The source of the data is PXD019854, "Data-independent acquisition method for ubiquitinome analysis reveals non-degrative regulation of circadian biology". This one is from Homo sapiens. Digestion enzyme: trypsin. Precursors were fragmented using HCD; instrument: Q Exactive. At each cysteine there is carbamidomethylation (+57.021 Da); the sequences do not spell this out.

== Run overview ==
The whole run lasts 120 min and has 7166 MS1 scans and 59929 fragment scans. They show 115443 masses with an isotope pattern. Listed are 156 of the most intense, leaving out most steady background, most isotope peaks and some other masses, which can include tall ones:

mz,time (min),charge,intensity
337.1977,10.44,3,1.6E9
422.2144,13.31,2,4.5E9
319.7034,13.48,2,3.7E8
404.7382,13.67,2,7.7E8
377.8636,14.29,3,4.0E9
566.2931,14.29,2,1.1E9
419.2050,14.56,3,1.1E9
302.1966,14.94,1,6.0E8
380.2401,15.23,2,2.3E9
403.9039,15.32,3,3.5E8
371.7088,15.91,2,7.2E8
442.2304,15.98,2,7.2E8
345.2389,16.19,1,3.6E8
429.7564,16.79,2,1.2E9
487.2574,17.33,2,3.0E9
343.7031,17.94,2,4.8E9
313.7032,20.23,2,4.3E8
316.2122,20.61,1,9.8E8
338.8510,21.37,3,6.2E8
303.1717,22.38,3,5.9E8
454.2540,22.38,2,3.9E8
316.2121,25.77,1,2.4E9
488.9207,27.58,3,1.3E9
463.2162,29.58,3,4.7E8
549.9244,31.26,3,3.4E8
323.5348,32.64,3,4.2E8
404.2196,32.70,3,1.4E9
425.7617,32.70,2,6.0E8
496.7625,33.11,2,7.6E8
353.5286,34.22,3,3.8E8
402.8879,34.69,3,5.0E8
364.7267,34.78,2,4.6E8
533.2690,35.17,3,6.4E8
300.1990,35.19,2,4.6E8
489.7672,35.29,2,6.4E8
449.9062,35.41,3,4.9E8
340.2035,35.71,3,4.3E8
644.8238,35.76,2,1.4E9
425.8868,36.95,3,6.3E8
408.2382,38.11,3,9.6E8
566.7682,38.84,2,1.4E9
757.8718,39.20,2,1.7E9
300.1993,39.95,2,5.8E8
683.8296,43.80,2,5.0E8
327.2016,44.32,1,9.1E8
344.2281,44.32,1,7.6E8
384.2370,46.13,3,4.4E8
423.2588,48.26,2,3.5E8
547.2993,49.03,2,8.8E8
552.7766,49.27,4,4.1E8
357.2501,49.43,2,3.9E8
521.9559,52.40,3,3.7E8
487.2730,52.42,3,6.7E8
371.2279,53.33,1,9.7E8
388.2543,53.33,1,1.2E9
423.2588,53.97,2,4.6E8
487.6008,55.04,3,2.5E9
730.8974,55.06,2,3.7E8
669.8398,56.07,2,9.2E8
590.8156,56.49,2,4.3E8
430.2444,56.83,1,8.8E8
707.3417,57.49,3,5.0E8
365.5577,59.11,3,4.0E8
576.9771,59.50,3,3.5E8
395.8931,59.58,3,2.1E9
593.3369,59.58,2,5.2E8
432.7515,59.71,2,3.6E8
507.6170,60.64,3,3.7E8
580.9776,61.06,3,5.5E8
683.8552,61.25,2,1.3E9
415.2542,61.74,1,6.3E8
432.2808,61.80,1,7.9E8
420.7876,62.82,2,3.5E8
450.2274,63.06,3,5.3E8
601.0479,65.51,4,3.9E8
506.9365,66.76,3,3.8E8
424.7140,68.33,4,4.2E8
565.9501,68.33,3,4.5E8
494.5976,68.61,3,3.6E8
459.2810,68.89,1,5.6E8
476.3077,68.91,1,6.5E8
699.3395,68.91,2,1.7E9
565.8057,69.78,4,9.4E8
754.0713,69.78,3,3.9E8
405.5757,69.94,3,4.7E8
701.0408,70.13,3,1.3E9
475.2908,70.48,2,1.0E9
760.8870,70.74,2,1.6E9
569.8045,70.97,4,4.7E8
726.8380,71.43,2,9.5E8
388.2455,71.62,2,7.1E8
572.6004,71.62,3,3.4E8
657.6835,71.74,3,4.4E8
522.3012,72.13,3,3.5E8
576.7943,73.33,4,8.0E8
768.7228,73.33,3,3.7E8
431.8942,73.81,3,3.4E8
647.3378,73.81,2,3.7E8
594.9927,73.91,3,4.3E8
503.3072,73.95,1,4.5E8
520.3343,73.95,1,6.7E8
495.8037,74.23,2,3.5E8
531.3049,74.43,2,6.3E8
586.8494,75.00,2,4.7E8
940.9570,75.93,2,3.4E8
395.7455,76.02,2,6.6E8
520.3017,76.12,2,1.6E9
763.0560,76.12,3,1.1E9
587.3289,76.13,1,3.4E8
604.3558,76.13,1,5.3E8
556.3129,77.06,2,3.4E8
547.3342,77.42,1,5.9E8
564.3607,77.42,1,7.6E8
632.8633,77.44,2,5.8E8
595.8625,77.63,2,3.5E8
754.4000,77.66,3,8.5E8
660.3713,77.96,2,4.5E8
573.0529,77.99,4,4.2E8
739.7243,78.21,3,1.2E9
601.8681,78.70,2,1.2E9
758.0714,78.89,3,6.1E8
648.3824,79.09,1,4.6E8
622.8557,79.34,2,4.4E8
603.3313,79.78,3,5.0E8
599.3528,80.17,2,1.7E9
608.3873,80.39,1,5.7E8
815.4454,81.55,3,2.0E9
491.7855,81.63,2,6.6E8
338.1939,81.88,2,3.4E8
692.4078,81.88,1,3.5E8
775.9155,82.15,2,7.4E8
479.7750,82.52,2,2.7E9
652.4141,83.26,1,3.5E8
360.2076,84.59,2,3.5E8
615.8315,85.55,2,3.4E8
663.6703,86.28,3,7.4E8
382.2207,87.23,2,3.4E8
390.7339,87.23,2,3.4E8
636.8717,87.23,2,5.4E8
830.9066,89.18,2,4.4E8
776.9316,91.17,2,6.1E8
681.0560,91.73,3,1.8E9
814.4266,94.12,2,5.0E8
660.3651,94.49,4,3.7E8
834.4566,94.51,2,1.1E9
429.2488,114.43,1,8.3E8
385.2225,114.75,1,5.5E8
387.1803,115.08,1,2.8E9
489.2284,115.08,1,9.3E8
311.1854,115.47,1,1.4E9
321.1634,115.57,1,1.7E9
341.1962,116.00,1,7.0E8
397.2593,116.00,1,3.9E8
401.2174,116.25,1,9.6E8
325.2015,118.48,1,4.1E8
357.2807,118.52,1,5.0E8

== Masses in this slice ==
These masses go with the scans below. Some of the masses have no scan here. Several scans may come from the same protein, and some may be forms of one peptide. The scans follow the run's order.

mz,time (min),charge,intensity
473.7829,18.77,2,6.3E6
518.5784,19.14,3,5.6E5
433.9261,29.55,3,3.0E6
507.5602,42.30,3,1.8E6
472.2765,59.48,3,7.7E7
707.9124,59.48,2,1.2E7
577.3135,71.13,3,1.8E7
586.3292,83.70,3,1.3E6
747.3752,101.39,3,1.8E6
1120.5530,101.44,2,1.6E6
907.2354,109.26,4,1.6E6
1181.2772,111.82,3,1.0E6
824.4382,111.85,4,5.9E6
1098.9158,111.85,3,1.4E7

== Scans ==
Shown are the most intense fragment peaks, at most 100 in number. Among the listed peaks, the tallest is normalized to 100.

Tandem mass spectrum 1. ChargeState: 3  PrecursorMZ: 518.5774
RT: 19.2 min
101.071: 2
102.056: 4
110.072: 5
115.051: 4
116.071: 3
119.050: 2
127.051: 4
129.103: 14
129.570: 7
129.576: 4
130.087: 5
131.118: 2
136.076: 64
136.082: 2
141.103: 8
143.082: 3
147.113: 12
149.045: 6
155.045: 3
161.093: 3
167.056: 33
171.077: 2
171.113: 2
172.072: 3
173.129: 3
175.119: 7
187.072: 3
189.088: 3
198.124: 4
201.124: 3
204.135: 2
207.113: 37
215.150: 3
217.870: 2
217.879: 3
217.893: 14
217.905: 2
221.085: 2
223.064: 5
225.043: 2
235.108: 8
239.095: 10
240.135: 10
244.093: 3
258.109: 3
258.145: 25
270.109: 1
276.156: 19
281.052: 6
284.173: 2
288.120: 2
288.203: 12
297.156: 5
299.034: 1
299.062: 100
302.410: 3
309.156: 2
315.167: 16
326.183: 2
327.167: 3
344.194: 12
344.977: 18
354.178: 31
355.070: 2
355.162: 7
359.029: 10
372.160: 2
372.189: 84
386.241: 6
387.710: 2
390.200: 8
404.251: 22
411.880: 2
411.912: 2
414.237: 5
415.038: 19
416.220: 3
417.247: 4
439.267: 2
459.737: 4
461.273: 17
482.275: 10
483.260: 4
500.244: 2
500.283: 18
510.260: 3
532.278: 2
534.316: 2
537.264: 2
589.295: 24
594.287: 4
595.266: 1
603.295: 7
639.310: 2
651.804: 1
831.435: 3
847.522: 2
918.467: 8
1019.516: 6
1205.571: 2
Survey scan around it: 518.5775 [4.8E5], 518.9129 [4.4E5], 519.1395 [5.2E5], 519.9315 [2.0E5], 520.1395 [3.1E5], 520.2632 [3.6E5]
Hits:
* YANGETSK(gg)GDELR (confidence 0.99)
From: Zinc finger MYM-type protein 3 (ZMYM3, Q14202)
Peak identities: {"136.076": "imm. Y", "207.113": "a2", "589.295": "y5", "288.203": "y2", "235.108": "b2", "918.467": "y7", "175.119": "y1", "603.295": "y10²⁺", "1019.516": "y8", "417.247": "y3", "594.287": "y10-H2O²⁺", "102.056": "imm. E", "459.737": "y7²⁺", "831.435": "y6", "510.260": "y8²⁺", "416.220": "y6²⁺", "532.278": "y4", "288.120": "GET internal", "1205.571": "y10", "270.109": "GET-H2O internal", "651.804": "y11-NH3²⁺"}

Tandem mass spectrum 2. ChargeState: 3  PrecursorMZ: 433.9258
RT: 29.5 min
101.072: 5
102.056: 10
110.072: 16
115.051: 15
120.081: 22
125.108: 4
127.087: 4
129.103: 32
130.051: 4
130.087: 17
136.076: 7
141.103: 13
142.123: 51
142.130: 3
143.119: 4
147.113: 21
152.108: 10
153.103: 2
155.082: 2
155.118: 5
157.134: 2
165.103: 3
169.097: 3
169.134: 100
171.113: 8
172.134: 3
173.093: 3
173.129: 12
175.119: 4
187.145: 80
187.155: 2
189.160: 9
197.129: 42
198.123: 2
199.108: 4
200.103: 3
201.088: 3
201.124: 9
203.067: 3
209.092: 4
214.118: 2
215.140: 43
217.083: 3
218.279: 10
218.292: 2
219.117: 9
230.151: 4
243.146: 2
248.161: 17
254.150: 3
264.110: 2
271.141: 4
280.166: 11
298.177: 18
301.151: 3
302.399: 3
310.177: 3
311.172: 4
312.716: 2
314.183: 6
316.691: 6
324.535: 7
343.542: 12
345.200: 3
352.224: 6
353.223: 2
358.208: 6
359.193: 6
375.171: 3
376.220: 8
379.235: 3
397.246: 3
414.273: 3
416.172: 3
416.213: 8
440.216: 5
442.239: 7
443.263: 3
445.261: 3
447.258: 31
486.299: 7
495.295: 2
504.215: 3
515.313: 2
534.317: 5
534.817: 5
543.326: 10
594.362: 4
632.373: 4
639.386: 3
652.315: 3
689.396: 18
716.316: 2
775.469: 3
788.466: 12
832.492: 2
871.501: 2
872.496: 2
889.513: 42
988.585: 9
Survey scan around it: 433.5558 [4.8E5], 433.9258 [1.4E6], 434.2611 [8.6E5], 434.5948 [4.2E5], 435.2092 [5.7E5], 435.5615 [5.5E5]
Hits:
* ITPVTVK(gg)AQTK (confidence 0.99)
From: Nucleolar and coiled-body phosphoprotein 1 (NOLC1, Q14978)
Peak identities: {"187.145": "a2", "215.140": "b2", "889.513": "y7", "197.129": "b2-H2O", "129.103": "y1-H2O", "447.258": "y4", "147.113": "y1", "689.396": "y5", "298.177": "TPV internal", "130.087": "y1-NH3", "248.161": "y2", "788.466": "y6", "280.166": "TPV-H2O internal", "543.326": "y9²⁺", "988.585": "y8", "376.220": "y3", "442.239": "K(gg)AQ internal", "358.208": "y3-H2O", "359.193": "y3-NH3", "101.072": "imm. Q", "534.817": "y9-H2O²⁺ 13C", "534.317": "y9-H2O²⁺", "230.151": "y2-H2O", "445.261": "y7²⁺", "397.246": "PVTV internal", "345.200": "y5²⁺", "443.263": "TVK(gg) internal", "639.386": "PVTVK(gg) internal", "301.151": "AQT internal", "871.501": "y7-H2O"}

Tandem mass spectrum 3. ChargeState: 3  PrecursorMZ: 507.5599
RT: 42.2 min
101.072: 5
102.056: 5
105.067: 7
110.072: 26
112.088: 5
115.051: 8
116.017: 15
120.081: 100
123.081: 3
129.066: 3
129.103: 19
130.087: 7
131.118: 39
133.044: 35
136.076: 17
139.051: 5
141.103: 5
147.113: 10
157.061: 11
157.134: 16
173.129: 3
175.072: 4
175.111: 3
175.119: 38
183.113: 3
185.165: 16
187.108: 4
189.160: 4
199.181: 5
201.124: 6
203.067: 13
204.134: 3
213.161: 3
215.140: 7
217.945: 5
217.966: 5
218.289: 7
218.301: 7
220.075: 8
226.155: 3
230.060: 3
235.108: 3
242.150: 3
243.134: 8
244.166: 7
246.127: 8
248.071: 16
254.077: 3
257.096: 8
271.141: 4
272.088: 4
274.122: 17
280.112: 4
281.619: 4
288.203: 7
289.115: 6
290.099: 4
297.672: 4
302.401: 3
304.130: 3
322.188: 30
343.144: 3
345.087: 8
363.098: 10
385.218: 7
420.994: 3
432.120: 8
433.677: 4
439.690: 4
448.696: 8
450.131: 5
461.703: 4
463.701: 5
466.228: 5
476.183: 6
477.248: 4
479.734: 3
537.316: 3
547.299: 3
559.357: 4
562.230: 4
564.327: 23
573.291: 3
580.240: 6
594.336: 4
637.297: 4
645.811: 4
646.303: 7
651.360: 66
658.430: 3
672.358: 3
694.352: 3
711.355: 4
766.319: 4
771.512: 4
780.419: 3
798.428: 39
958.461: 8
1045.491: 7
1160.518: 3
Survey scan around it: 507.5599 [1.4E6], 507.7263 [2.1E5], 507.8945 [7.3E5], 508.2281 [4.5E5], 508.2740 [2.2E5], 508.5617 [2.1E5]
Hits:
* LCSDSCFSK(gg)FR (confidence 0.99)
From: Zinc finger MYM-type protein 3 (ZMYM3, Q14202)
Peak identities: {"120.081": "imm. F", "651.360": "y4", "798.428": "y5", "175.119": "y1", "133.044": "imm. C(cam)", "322.188": "y2", "564.327": "y3", "274.122": "b2", "363.098": "CSD internal", "246.127": "a2", "958.461": "y6", "345.087": "CSD-H2O internal", "1045.491": "y7", "476.183": "b4", "450.131": "CSDS internal", "112.088": "imm. R-NH3", "290.099": "SDS internal", "272.088": "SDS-H2O internal", "477.248": "FSK(gg) internal", "1160.518": "y8", "479.734": "y6²⁺", "343.144": "b3-H2O", "780.419": "y5-H2O", "547.299": "y3-NH3"}

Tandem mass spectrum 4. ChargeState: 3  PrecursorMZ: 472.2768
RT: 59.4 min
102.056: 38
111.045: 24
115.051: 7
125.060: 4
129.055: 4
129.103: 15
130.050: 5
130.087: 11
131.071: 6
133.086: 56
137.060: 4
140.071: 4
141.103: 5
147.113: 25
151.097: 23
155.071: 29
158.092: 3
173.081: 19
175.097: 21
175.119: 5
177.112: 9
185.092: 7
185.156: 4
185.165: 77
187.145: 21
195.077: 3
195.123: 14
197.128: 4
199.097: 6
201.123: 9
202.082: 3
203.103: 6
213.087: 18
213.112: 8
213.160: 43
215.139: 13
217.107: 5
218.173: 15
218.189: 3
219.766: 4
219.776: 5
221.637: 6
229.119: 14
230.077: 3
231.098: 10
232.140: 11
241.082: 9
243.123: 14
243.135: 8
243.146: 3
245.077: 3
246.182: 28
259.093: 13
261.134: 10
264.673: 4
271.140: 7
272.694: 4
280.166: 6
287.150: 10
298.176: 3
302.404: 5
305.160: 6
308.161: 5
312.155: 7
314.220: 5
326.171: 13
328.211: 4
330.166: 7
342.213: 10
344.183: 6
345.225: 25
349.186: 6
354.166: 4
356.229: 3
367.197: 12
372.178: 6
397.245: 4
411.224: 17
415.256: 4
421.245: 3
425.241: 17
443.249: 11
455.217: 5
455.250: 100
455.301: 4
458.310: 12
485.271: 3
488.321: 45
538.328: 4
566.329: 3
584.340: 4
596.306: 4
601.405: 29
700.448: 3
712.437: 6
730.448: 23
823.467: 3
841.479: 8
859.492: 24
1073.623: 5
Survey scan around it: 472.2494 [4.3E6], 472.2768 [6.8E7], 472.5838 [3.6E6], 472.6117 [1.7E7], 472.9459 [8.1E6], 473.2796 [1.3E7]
Hits:
* IVETIEELK(gg)VK (confidence 0.99)
From: Zinc finger MYM-type protein 3 (ZMYM3, Q14202)
Peak identities: {"185.165": "a2", "488.321": "y3", "213.160": "b2", "102.056": "imm. E", "601.405": "y4", "246.182": "y2", "147.113": "y1", "859.492": "y6", "730.448": "y5", "425.241": "b4-H2O", "129.103": "y1-H2O", "326.171": "ETI-H2O internal", "443.249": "b4", "130.087": "y1-NH3", "841.479": "y6-H2O", "312.155": "VET-H2O internal", "330.166": "VET internal", "712.437": "y5-H2O", "372.178": "IEE internal", "344.183": "ETI internal", "1073.623": "y8", "538.328": "b5-H2O", "354.166": "IEE-H2O internal", "455.301": "LK(gg)V internal", "584.340": "ELK(gg)V internal", "415.256": "a4", "421.245": "y6-H2O²⁺", "485.271": "ELK(gg) internal"}

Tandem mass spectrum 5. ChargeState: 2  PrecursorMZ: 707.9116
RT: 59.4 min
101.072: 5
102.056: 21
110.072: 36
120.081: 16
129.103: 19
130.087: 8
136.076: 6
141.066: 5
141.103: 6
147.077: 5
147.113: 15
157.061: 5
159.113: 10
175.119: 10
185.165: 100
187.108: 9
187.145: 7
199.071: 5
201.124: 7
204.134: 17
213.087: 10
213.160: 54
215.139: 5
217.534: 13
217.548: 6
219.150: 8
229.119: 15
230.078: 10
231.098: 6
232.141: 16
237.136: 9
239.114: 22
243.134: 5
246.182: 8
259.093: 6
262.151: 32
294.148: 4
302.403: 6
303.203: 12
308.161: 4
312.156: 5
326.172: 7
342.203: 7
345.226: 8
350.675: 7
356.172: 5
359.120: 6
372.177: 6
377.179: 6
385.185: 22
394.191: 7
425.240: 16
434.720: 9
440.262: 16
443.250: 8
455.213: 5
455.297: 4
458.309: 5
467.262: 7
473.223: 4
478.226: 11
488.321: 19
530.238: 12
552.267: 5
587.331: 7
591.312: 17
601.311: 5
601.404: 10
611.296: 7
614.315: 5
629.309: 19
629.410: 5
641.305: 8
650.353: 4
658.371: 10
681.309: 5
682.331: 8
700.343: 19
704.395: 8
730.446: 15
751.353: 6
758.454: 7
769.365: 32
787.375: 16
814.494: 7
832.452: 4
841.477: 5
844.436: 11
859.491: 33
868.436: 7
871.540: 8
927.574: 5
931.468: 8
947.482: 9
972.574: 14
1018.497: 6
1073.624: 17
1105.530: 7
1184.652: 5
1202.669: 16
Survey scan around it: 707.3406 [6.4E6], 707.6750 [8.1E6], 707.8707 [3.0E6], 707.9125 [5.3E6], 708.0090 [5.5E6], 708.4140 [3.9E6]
Same neutral mass as scan 4, at another charge and at about the same time. Shared peaks include scan 4's b4, y1, y2, y3, y4, y5, y6 and y8.
Hits:
* IVETIEELK(gg)VK (confidence 0.99)
From: Zinc finger MYM-type protein 3 (ZMYM3, Q14202)
Peak identities: {"185.165": "a2", "213.160": "b2", "859.491": "y6", "102.056": "imm. E", "488.321": "y3", "129.103": "y1-H2O", "1073.624": "y8", "1202.669": "y9", "425.240": "b4-H2O", "147.113": "y1", "730.446": "y5", "972.574": "y7", "601.404": "y4", "246.182": "y2", "130.087": "y1-NH3", "443.250": "b4", "342.203": "b3", "372.177": "IEE internal", "841.477": "y6-H2O", "1184.652": "y9-H2O", "614.315": "EELK(gg) internal", "455.297": "LK(gg)V internal", "473.223": "ETIE internal"}
Likely also present: HTFSGVASVESSSGEAFHVGK (3+, m/z 707.34): y2 204.134, b2 239.114, y3 303.203, y4 440.262, b5 530.238, y5 587.331, b6 629.309, y6 658.371, b7 700.343, b8 787.375, y8 844.436, y9 931.468, y10 1018.497, y11 1105.530

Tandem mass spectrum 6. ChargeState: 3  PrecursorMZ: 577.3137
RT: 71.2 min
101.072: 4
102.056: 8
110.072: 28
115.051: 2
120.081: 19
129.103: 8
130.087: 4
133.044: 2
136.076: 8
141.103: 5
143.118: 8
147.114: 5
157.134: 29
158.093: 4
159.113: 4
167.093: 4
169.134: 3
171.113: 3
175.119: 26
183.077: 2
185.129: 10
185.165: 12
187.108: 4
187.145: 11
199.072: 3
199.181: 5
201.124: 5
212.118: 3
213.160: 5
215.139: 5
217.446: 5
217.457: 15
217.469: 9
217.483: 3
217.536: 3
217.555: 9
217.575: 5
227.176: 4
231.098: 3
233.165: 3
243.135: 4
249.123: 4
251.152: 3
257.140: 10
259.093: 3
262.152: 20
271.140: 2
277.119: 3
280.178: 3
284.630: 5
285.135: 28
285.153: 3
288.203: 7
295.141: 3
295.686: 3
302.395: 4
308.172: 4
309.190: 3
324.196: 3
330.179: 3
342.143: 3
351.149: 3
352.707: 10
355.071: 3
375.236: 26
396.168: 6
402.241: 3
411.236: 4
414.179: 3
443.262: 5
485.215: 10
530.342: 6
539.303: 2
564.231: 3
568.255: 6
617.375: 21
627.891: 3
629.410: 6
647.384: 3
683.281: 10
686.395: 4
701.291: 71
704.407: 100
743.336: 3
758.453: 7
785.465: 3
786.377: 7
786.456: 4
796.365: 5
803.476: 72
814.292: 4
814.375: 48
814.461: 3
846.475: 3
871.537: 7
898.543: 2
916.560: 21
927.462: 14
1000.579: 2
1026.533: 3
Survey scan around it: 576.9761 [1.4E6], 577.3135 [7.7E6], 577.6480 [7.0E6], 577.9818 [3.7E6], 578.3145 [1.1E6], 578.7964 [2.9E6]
Hits:
* HFEATDILVSK(gg)ISR (confidence 0.99)
From: Eukaryotic translation initiation factor 5B (EIF5B, O60841)
Peak identities: {"704.407": "y5", "803.476": "y6", "701.291": "b6", "814.375": "b7", "285.135": "b2", "110.072": "imm. H", "375.236": "y3", "175.119": "y1", "916.560": "y7", "617.375": "y4", "262.152": "y2", "120.081": "imm. F", "927.462": "b8", "185.165": "LV-CO internal", "257.140": "a2", "485.215": "b4", "352.707": "y5²⁺", "683.281": "b6-H2O", "102.056": "imm. E", "786.377": "a7", "568.255": "b5-H2O", "396.168": "b3-H2O", "284.630": "b5-H2O²⁺", "796.365": "b7-H2O", "443.262": "SK(gg)I internal", "199.181": "IL-CO internal", "201.124": "IS internal", "213.160": "LV internal", "686.395": "y5-H2O", "786.456": "y6-NH3", "187.108": "VS internal", "227.176": "IL internal", "249.123": "FE-CO internal", "159.113": "VS-CO internal", "158.093": "y1-NH3", "402.241": "y6²⁺", "414.179": "b3", "277.119": "FE internal", "785.465": "y6-H2O", "351.149": "b6²⁺", "309.190": "y4²⁺", "342.143": "b6-H2O²⁺", "1026.533": "b9", "330.179": "SK(gg) internal", "898.543": "y7-H2O"}

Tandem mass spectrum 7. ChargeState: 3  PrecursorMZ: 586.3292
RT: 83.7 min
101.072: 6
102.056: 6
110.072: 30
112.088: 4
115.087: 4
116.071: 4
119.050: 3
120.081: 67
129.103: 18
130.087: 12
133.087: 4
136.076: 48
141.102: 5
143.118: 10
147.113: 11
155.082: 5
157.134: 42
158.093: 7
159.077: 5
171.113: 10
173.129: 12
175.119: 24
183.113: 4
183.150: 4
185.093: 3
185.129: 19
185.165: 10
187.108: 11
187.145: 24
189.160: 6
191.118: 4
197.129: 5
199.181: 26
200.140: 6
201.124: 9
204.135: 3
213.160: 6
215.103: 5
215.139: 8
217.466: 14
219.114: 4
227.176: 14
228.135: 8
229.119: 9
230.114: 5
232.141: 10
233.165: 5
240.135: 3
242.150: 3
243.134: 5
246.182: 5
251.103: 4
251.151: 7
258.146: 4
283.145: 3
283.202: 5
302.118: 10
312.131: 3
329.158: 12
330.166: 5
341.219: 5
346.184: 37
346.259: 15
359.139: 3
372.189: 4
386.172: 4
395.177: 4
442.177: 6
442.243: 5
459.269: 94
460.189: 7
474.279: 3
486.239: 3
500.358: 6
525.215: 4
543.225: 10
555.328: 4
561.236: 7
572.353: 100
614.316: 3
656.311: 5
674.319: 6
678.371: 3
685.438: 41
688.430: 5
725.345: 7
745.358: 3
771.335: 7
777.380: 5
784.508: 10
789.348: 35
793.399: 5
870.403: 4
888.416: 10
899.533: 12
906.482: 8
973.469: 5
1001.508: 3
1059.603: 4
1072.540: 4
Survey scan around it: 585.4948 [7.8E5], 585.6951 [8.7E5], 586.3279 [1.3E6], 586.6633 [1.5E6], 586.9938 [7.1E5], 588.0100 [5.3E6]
Hits:
* ALPGM(ox)GTTIDVILINGR (confidence 0.99)
From: Eukaryotic translation initiation factor 5B (EIF5B, O60841)
Peak identities: {"572.353": "y5", "459.269": "y4", "157.134": "a2", "685.438": "y6", "346.184": "y3", "175.119": "y1", "185.129": "b2", "899.533": "y8", "329.158": "y3-NH3", "302.118": "PGM(ox) internal", "232.141": "y2", "784.508": "y7", "460.189": "PGM(ox)GT internal", "158.093": "y1-NH3", "561.236": "PGM(ox)GTT internal", "330.166": "TID internal", "973.469": "b10", "442.243": "y4-NH3", "341.219": "LIN internal", "112.088": "imm. R-NH3", "1072.540": "b11", "555.328": "y5-NH3", "486.239": "b5", "359.139": "PGM(ox)G internal", "745.358": "b8"}

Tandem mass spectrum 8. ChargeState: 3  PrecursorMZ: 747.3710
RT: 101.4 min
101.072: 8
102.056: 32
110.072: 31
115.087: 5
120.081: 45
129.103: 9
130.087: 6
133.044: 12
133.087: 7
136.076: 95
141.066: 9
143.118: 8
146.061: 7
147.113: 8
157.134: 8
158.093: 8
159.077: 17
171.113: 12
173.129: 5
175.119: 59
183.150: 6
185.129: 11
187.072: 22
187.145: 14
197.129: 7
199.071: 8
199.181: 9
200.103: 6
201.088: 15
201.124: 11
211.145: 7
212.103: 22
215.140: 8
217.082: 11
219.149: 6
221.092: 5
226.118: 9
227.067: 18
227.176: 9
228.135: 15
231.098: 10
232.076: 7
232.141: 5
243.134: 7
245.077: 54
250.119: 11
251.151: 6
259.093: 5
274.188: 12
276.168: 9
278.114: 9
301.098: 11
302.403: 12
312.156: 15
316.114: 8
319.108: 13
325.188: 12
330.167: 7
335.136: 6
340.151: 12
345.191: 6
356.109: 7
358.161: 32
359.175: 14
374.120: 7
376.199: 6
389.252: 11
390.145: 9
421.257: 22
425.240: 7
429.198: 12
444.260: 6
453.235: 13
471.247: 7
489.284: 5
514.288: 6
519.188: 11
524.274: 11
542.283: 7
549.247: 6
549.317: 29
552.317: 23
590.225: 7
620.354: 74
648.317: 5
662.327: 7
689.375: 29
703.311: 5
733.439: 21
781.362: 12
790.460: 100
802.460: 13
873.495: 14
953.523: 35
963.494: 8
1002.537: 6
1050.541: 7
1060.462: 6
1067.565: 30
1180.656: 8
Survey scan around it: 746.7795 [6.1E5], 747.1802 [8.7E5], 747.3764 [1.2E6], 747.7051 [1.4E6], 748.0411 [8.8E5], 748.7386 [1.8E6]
Hits:
* EDILACSAAELNYGLAQFVR (confidence 0.99)
From: Zinc finger MYM-type protein 3 (ZMYM3, Q14202)
Peak identities: {"790.460": "y7", "136.076": "imm. Y", "620.354": "y5", "175.119": "y1", "245.077": "b2", "120.081": "imm. F", "953.523": "y8", "102.056": "a1", "358.161": "b3", "1067.565": "y9", "549.317": "y4", "421.257": "y3", "733.439": "y6", "227.067": "b2-H2O", "159.077": "SA internal", "201.088": "AE internal", "228.135": "LN internal", "319.108": "ACS internal", "453.235": "b4-H2O", "274.188": "y2", "133.044": "imm. C(cam)", "171.113": "GL internal", "340.151": "b3-H2O", "250.119": "NY-CO internal", "217.082": "a2", "301.098": "ACS-H2O internal", "524.274": "b5-H2O", "185.129": "LA internal", "278.114": "NY internal", "390.145": "ACSA internal", "199.181": "IL-CO internal", "227.176": "IL internal", "141.066": "SA-H2O internal", "215.140": "EL-CO internal", "143.118": "GL-CO internal", "101.072": "imm. Q", "158.093": "y1-NH3", "157.134": "LA-CO internal", "1180.656": "y10", "471.247": "b4", "542.283": "b5", "232.076": "AC internal", "243.134": "EL internal", "330.167": "a3", "1050.541": "y9-NH3", "200.103": "AQ internal", "514.288": "a5", "1060.462": "b10", "335.136": "NYG internal", "221.092": "YG internal"}

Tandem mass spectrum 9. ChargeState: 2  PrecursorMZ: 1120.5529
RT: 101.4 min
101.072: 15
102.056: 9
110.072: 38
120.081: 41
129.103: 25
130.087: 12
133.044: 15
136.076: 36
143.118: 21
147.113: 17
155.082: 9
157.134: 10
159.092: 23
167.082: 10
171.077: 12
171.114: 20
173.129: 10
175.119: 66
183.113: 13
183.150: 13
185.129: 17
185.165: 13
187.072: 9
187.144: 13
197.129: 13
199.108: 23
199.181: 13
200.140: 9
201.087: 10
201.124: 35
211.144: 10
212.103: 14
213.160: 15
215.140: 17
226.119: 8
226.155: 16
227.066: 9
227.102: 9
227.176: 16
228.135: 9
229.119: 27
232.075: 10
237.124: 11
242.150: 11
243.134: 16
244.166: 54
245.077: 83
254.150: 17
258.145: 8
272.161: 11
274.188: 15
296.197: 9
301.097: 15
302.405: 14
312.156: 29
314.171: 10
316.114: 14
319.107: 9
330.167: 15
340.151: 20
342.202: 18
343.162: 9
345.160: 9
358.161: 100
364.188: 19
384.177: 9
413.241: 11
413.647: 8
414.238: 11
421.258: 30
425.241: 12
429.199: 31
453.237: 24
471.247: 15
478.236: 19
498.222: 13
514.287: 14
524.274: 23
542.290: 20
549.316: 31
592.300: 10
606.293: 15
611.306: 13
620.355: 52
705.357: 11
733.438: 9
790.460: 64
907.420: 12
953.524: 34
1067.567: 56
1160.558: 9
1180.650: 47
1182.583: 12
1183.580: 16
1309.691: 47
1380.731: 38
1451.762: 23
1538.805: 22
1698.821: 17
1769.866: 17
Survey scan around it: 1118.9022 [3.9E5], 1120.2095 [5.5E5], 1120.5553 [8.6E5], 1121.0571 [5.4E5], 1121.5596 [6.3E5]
The same neutral mass as scan 8, in a different charge state and at about the same time. Recurring here: that scan's y3, y4, y5, y6, y7, y8, y9 and y10.
Hits:
* EDILACSAAELNYGLAQFVR (confidence 0.99)
From: Zinc finger MYM-type protein 3 (ZMYM3, Q14202)
Peak identities: {"358.161": "b3", "245.077": "b2", "175.119": "y1", "790.460": "y7", "1067.567": "y9", "620.355": "y5", "1309.691": "y11", "1180.650": "y10", "120.081": "imm. F", "1380.731": "y12", "136.076": "imm. Y", "201.124": "DI-CO internal", "953.524": "y8", "549.316": "y4", "421.258": "y3", "229.119": "DI internal", "453.237": "b4-H2O", "524.274": "b5-H2O", "1451.762": "y13", "1538.805": "y14", "143.118": "GL-CO internal", "340.151": "b3-H2O", "171.114": "GL internal", "342.202": "DIL internal", "185.129": "LA internal", "1698.821": "y15", "1769.866": "y16", "215.140": "EL-CO internal", "227.176": "IL internal", "243.134": "EL internal", "101.072": "imm. Q", "274.188": "y2", "330.167": "a3", "471.247": "b4", "301.097": "ACS-H2O internal", "133.044": "imm. C(cam)", "199.181": "IL-CO internal", "242.150": "GLA internal", "413.241": "DILA internal", "157.134": "LA-CO internal", "232.075": "AC internal", "201.087": "AE internal", "314.171": "AEL internal", "102.056": "a1", "345.160": "LAC internal", "228.135": "LN internal", "227.066": "b2-H2O", "200.140": "LN-CO internal", "733.438": "y6", "319.107": "ACS internal"}

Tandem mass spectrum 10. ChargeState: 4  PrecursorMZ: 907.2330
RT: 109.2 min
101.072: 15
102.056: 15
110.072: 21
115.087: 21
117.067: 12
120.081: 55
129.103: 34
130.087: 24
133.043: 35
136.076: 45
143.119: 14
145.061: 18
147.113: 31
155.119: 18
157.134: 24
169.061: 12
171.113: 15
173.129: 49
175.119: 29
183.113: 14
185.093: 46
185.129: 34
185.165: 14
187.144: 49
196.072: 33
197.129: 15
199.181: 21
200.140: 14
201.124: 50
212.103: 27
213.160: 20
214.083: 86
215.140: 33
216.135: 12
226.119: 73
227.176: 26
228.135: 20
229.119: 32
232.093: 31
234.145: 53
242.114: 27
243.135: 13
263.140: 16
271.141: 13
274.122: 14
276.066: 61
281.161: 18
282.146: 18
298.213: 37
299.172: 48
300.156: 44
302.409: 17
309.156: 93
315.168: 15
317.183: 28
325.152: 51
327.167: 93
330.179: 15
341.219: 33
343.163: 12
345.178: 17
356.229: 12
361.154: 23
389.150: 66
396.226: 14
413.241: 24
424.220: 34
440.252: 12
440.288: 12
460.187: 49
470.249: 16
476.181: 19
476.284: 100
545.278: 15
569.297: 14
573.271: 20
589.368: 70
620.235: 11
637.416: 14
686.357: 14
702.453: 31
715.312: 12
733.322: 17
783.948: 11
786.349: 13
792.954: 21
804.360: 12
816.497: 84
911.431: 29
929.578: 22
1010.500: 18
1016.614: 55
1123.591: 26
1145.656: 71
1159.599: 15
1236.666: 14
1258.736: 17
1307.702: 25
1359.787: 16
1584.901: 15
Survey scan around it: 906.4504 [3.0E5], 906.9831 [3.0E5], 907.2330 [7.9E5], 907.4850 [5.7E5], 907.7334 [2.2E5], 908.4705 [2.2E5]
Hits:
* GSSLCDIAILVVDIM(ox)HGLEPQTIESINLLK(gg)SK isolated at M+2 (confidence 0.95)
From: Eukaryotic translation initiation factor 5B (EIF5B, O60841)
Peak identities: {"476.284": "y3", "327.167": "b4-H2O", "214.083": "b3-H2O", "816.497": "y6", "1145.656": "y9", "589.368": "y4", "389.150": "LCD internal", "1016.614": "y8", "234.145": "y2", "460.187": "CDIA internal", "300.156": "DIA internal", "298.213": "IAI internal", "133.043": "imm. C(cam)", "129.103": "y1-H2O", "341.219": "INL internal", "147.113": "y1", "232.093": "b3", "702.453": "y5", "317.183": "a4", "413.241": "DIAI internal", "130.087": "y1-NH3", "361.154": "SLC internal", "929.578": "y7", "792.954": "y13²⁺", "110.072": "imm. H", "476.181": "SLCD internal", "145.061": "b2", "345.178": "b4", "733.322": "b7", "1258.736": "y10", "1359.787": "y11", "101.072": "imm. Q", "1584.901": "y13", "102.056": "imm. E", "197.129": "y4³⁺", "315.168": "SIN internal", "569.297": "PQTIE internal", "786.349": "b8-H2O", "216.135": "y2-H2O", "804.360": "b8", "715.312": "b7-H2O", "440.252": "PQTI internal", "117.067": "a2", "783.948": "y13-H2O²⁺", "620.235": "b6"}

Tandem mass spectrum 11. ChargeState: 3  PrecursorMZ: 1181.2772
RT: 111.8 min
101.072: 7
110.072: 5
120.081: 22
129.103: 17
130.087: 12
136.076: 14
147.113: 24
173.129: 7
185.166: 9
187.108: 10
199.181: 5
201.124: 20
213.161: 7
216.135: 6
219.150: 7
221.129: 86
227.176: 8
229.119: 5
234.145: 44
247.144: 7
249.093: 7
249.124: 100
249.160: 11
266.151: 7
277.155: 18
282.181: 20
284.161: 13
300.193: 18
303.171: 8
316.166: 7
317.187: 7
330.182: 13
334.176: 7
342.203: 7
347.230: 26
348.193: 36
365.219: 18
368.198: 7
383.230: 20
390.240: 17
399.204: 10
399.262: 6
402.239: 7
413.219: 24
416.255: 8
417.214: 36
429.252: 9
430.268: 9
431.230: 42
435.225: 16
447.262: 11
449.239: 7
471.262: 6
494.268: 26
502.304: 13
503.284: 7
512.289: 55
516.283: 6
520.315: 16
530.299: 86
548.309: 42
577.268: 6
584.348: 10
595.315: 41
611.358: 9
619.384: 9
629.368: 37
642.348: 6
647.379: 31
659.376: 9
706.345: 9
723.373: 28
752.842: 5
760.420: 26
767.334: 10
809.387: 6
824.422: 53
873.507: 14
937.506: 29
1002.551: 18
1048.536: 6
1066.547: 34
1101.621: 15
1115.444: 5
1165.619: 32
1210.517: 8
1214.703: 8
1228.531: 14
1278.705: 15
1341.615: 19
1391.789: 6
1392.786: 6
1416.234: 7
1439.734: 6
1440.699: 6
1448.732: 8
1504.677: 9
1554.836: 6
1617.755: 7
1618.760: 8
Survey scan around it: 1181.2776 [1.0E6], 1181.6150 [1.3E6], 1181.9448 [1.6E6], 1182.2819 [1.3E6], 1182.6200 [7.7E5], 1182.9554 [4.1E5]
Hits:
* TFVSLVPTSAHTGDGM(ox)GSLIYLLVELTQTM(ox)LSK (confidence 0.99)
From: Eukaryotic translation initiation factor 5B (EIF5B, O60841)
Peak identities: {"249.124": "b2", "530.299": "b5-H2O", "221.129": "a2", "824.422": "y7", "234.145": "y2", "548.309": "b5", "595.315": "y5", "629.368": "b6-H2O", "417.214": "b4-H2O", "348.193": "b3", "1066.547": "y9", "1165.619": "y10", "647.379": "b6", "937.506": "y8", "723.373": "y6", "494.268": "y4", "760.420": "y7-CH4SO", "347.230": "y3", "147.113": "y1", "120.081": "imm. F", "201.124": "SL internal", "282.181": "VSL-H2O internal", "300.193": "VSL internal", "277.155": "IY internal", "1002.551": "y9-CH4SO", "129.103": "y1-H2O", "390.240": "LIY internal", "435.225": "b4", "520.315": "a5", "1101.621": "y10-CH4SO", "1278.705": "y11", "873.507": "y8-CH4SO", "136.076": "imm. Y", "330.182": "b3-H2O", "130.087": "y1-NH3", "249.160": "IY-CO internal", "447.262": "FVSL internal", "187.108": "VS internal", "430.268": "y4-CH4SO", "659.376": "y6-CH4SO", "185.166": "LV-CO internal", "619.384": "a6", "706.345": "y6-NH3", "227.176": "LI internal", "1618.760": "b16 13C", "1214.703": "y11-CH4SO", "213.161": "LV internal", "316.166": "FVS-H2O internal", "219.150": "FV-CO internal", "249.093": "TM(ox) internal", "1617.755": "b16", "173.129": "SL-CO internal", "342.203": "LVE internal", "334.176": "FVS internal", "101.072": "imm. Q", "247.144": "FV internal", "399.262": "VSLV internal", "1392.786": "y12 13C", "1048.536": "y9-H2O", "809.387": "b16²⁺", "1391.789": "y12", "216.135": "y2-H2O", "110.072": "imm. H", "199.181": "LI-CO internal", "229.119": "VE internal"}

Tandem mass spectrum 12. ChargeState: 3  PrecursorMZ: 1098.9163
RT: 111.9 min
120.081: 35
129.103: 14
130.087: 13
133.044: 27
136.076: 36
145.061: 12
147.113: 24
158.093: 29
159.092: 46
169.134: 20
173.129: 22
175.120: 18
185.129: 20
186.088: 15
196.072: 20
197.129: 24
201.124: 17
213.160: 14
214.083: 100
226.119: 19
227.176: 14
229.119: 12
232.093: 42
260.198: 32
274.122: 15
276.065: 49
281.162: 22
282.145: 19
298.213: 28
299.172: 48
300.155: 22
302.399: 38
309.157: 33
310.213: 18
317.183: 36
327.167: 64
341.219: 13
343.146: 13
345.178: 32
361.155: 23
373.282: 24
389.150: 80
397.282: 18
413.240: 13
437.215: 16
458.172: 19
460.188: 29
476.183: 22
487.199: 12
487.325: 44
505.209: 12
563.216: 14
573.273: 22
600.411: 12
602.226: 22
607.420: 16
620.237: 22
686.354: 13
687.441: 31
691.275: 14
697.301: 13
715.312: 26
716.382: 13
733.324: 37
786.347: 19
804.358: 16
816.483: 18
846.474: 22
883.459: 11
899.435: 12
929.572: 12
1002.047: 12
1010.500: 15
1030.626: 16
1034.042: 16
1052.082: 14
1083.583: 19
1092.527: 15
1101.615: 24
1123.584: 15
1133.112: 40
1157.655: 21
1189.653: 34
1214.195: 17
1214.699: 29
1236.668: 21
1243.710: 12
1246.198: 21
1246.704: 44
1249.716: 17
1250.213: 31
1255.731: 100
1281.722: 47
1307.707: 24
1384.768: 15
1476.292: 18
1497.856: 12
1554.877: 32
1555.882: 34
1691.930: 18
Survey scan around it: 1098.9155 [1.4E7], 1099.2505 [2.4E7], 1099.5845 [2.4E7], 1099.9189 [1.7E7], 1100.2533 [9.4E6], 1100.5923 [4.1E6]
Hits:
* GSSLCDIAILVVDIM(ox)HGLEPQTIESINLLK (confidence 0.99)
From: Eukaryotic translation initiation factor 5B (EIF5B, O60841)
Peak identities: {"214.083": "b3-H2O", "1255.731": "y11", "389.150": "LCD internal", "327.167": "b4-H2O", "276.065": "CD internal", "1281.722": "y23²⁺", "1246.704": "y22²⁺ 13C", "487.325": "y4", "232.093": "b3", "1133.112": "y20²⁺", "733.324": "b7", "317.183": "a4", "1189.653": "y21²⁺", "1555.882": "y14 13C", "1554.877": "y14", "260.198": "y2", "345.178": "b4", "1250.213": "y23-CH4SO²⁺ 13C", "687.441": "y6", "460.188": "CDIA internal", "1214.699": "y22-CH4SO²⁺ 13C", "298.213": "IAI internal", "133.044": "imm. C(cam)", "715.312": "b7-H2O", "373.282": "y3", "147.113": "y1", "361.155": "SLC internal", "300.155": "DIA internal", "173.129": "SL-CO internal", "846.474": "y15²⁺", "476.183": "SLCD internal", "602.226": "b6-H2O", "620.237": "b6", "1246.198": "y22²⁺", "1157.655": "y21-CH4SO²⁺", "185.129": "IA internal", "786.347": "b8-H2O", "1083.583": "y19²⁺", "226.119": "PQ internal", "816.483": "y7", "397.282": "AILV internal", "1691.930": "y15", "201.124": "SL internal", "1249.716": "y23-CH4SO²⁺", "1214.195": "y22-CH4SO²⁺", "1034.042": "y18²⁺", "804.358": "b8", "1030.626": "y9", "437.215": "HGLE internal", "274.122": "LC internal", "1384.768": "y12", "227.176": "IL internal", "213.160": "LV internal", "129.103": "y1-H2O", "413.240": "DIAI internal", "343.146": "SLC-H2O internal", "130.087": "y1-NH3", "341.219": "INL internal", "145.061": "b2", "929.572": "y8", "487.199": "b5-H2O", "1497.856": "y13", "229.119": "DI internal", "505.209": "b5", "1002.047": "y18-CH4SO²⁺", "600.411": "y5"}

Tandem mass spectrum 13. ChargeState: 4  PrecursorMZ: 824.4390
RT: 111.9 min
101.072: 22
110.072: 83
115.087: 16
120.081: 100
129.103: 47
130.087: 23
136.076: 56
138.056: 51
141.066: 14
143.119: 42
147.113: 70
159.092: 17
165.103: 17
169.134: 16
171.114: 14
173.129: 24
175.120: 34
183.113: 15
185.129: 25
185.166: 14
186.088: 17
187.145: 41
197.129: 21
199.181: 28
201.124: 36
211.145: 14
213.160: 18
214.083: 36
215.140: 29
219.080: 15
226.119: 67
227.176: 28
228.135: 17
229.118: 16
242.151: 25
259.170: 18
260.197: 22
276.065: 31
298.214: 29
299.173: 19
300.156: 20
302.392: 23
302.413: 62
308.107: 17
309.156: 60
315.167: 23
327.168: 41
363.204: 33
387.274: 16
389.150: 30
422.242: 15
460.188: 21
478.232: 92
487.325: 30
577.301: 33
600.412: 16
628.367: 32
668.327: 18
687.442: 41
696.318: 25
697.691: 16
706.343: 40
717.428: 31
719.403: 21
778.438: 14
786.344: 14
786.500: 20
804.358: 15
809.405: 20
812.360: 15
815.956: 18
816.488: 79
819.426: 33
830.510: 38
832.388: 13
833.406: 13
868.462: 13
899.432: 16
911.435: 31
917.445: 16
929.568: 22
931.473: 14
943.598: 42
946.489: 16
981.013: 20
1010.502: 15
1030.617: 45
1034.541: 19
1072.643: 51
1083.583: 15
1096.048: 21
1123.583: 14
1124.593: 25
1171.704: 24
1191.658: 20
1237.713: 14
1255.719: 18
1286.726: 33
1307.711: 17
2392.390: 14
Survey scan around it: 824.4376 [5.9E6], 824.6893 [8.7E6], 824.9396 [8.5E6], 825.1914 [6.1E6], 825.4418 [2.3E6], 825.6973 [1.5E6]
Same neutral mass as scan 12, in a different charge state and at about the same time. Shared peaks include scan 12's y4, y5, y6, y7, y8, y9, y11 and y19²⁺.
Hits:
* GSSLCDIAILVVDIM(ox)HGLEPQTIESINLLK (confidence 0.90)
From: Eukaryotic translation initiation factor 5B (EIF5B, O60841)
Peak identities: {"110.072": "imm. H", "816.488": "y7", "147.113": "y1", "129.103": "y1-H2O", "1030.617": "y9", "687.442": "y6", "327.168": "b4-H2O", "187.145": "y3²⁺", "214.083": "b3-H2O", "628.367": "y11²⁺", "389.150": "LCD internal", "487.325": "y4", "298.214": "IAI internal", "1124.593": "y20-NH3²⁺", "130.087": "y1-NH3", "315.167": "SIN internal", "101.072": "imm. Q", "260.197": "y2", "929.568": "y8", "460.188": "CDIA internal", "300.156": "DIA internal", "1255.719": "y11", "600.412": "y5", "917.445": "b9", "1083.583": "y19²⁺", "804.358": "b8", "786.344": "b8-H2O", "1237.713": "y11-H2O"}

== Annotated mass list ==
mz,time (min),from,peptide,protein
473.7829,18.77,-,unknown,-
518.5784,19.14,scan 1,YANGETSK(gg)GDELR,ZMYM3
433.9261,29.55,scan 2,ITPVTVK(gg)AQTK,NOLC1
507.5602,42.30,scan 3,LCSDSCFSK(gg)FR,ZMYM3
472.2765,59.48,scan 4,IVETIEELK(gg)VK,ZMYM3
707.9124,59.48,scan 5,IVETIEELK(gg)VK,ZMYM3
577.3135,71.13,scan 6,HFEATDILVSK(gg)ISR,EIF5B
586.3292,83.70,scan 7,ALPGM(ox)GTTIDVILINGR,EIF5B
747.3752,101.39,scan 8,EDILACSAAELNYGLAQFVR,ZMYM3
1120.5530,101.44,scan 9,EDILACSAAELNYGLAQFVR,ZMYM3
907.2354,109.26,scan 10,GSSLCDIAILVVDIM(ox)HGLEPQTIESINLLK(gg)SK isolated at M+2,EIF5B
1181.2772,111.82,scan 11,TFVSLVPTSAHTGDGM(ox)GSLIYLLVELTQTM(ox)LSK,EIF5B
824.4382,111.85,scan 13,GSSLCDIAILVVDIM(ox)HGLEPQTIESINLLK,EIF5B
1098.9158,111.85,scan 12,GSSLCDIAILVVDIM(ox)HGLEPQTIESINLLK,EIF5B

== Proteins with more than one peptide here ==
- Scans 1, 3, 4, 5, 8 and 9: 4 peptides of Zinc finger MYM-type protein 3 (ZMYM3, Q14202). These scans cover residues 431-441, 912-922, 1079-1091 and 1101-1120 of its 1370 residues.
- Scans 6, 7, 10, 11, 12 and 13: 5 peptides of Eukaryotic translation initiation factor 5B (EIF5B, O60841). These scans cover residues 716-747, 816-848, 865-881 and 1175-1188 of its 1220 residues.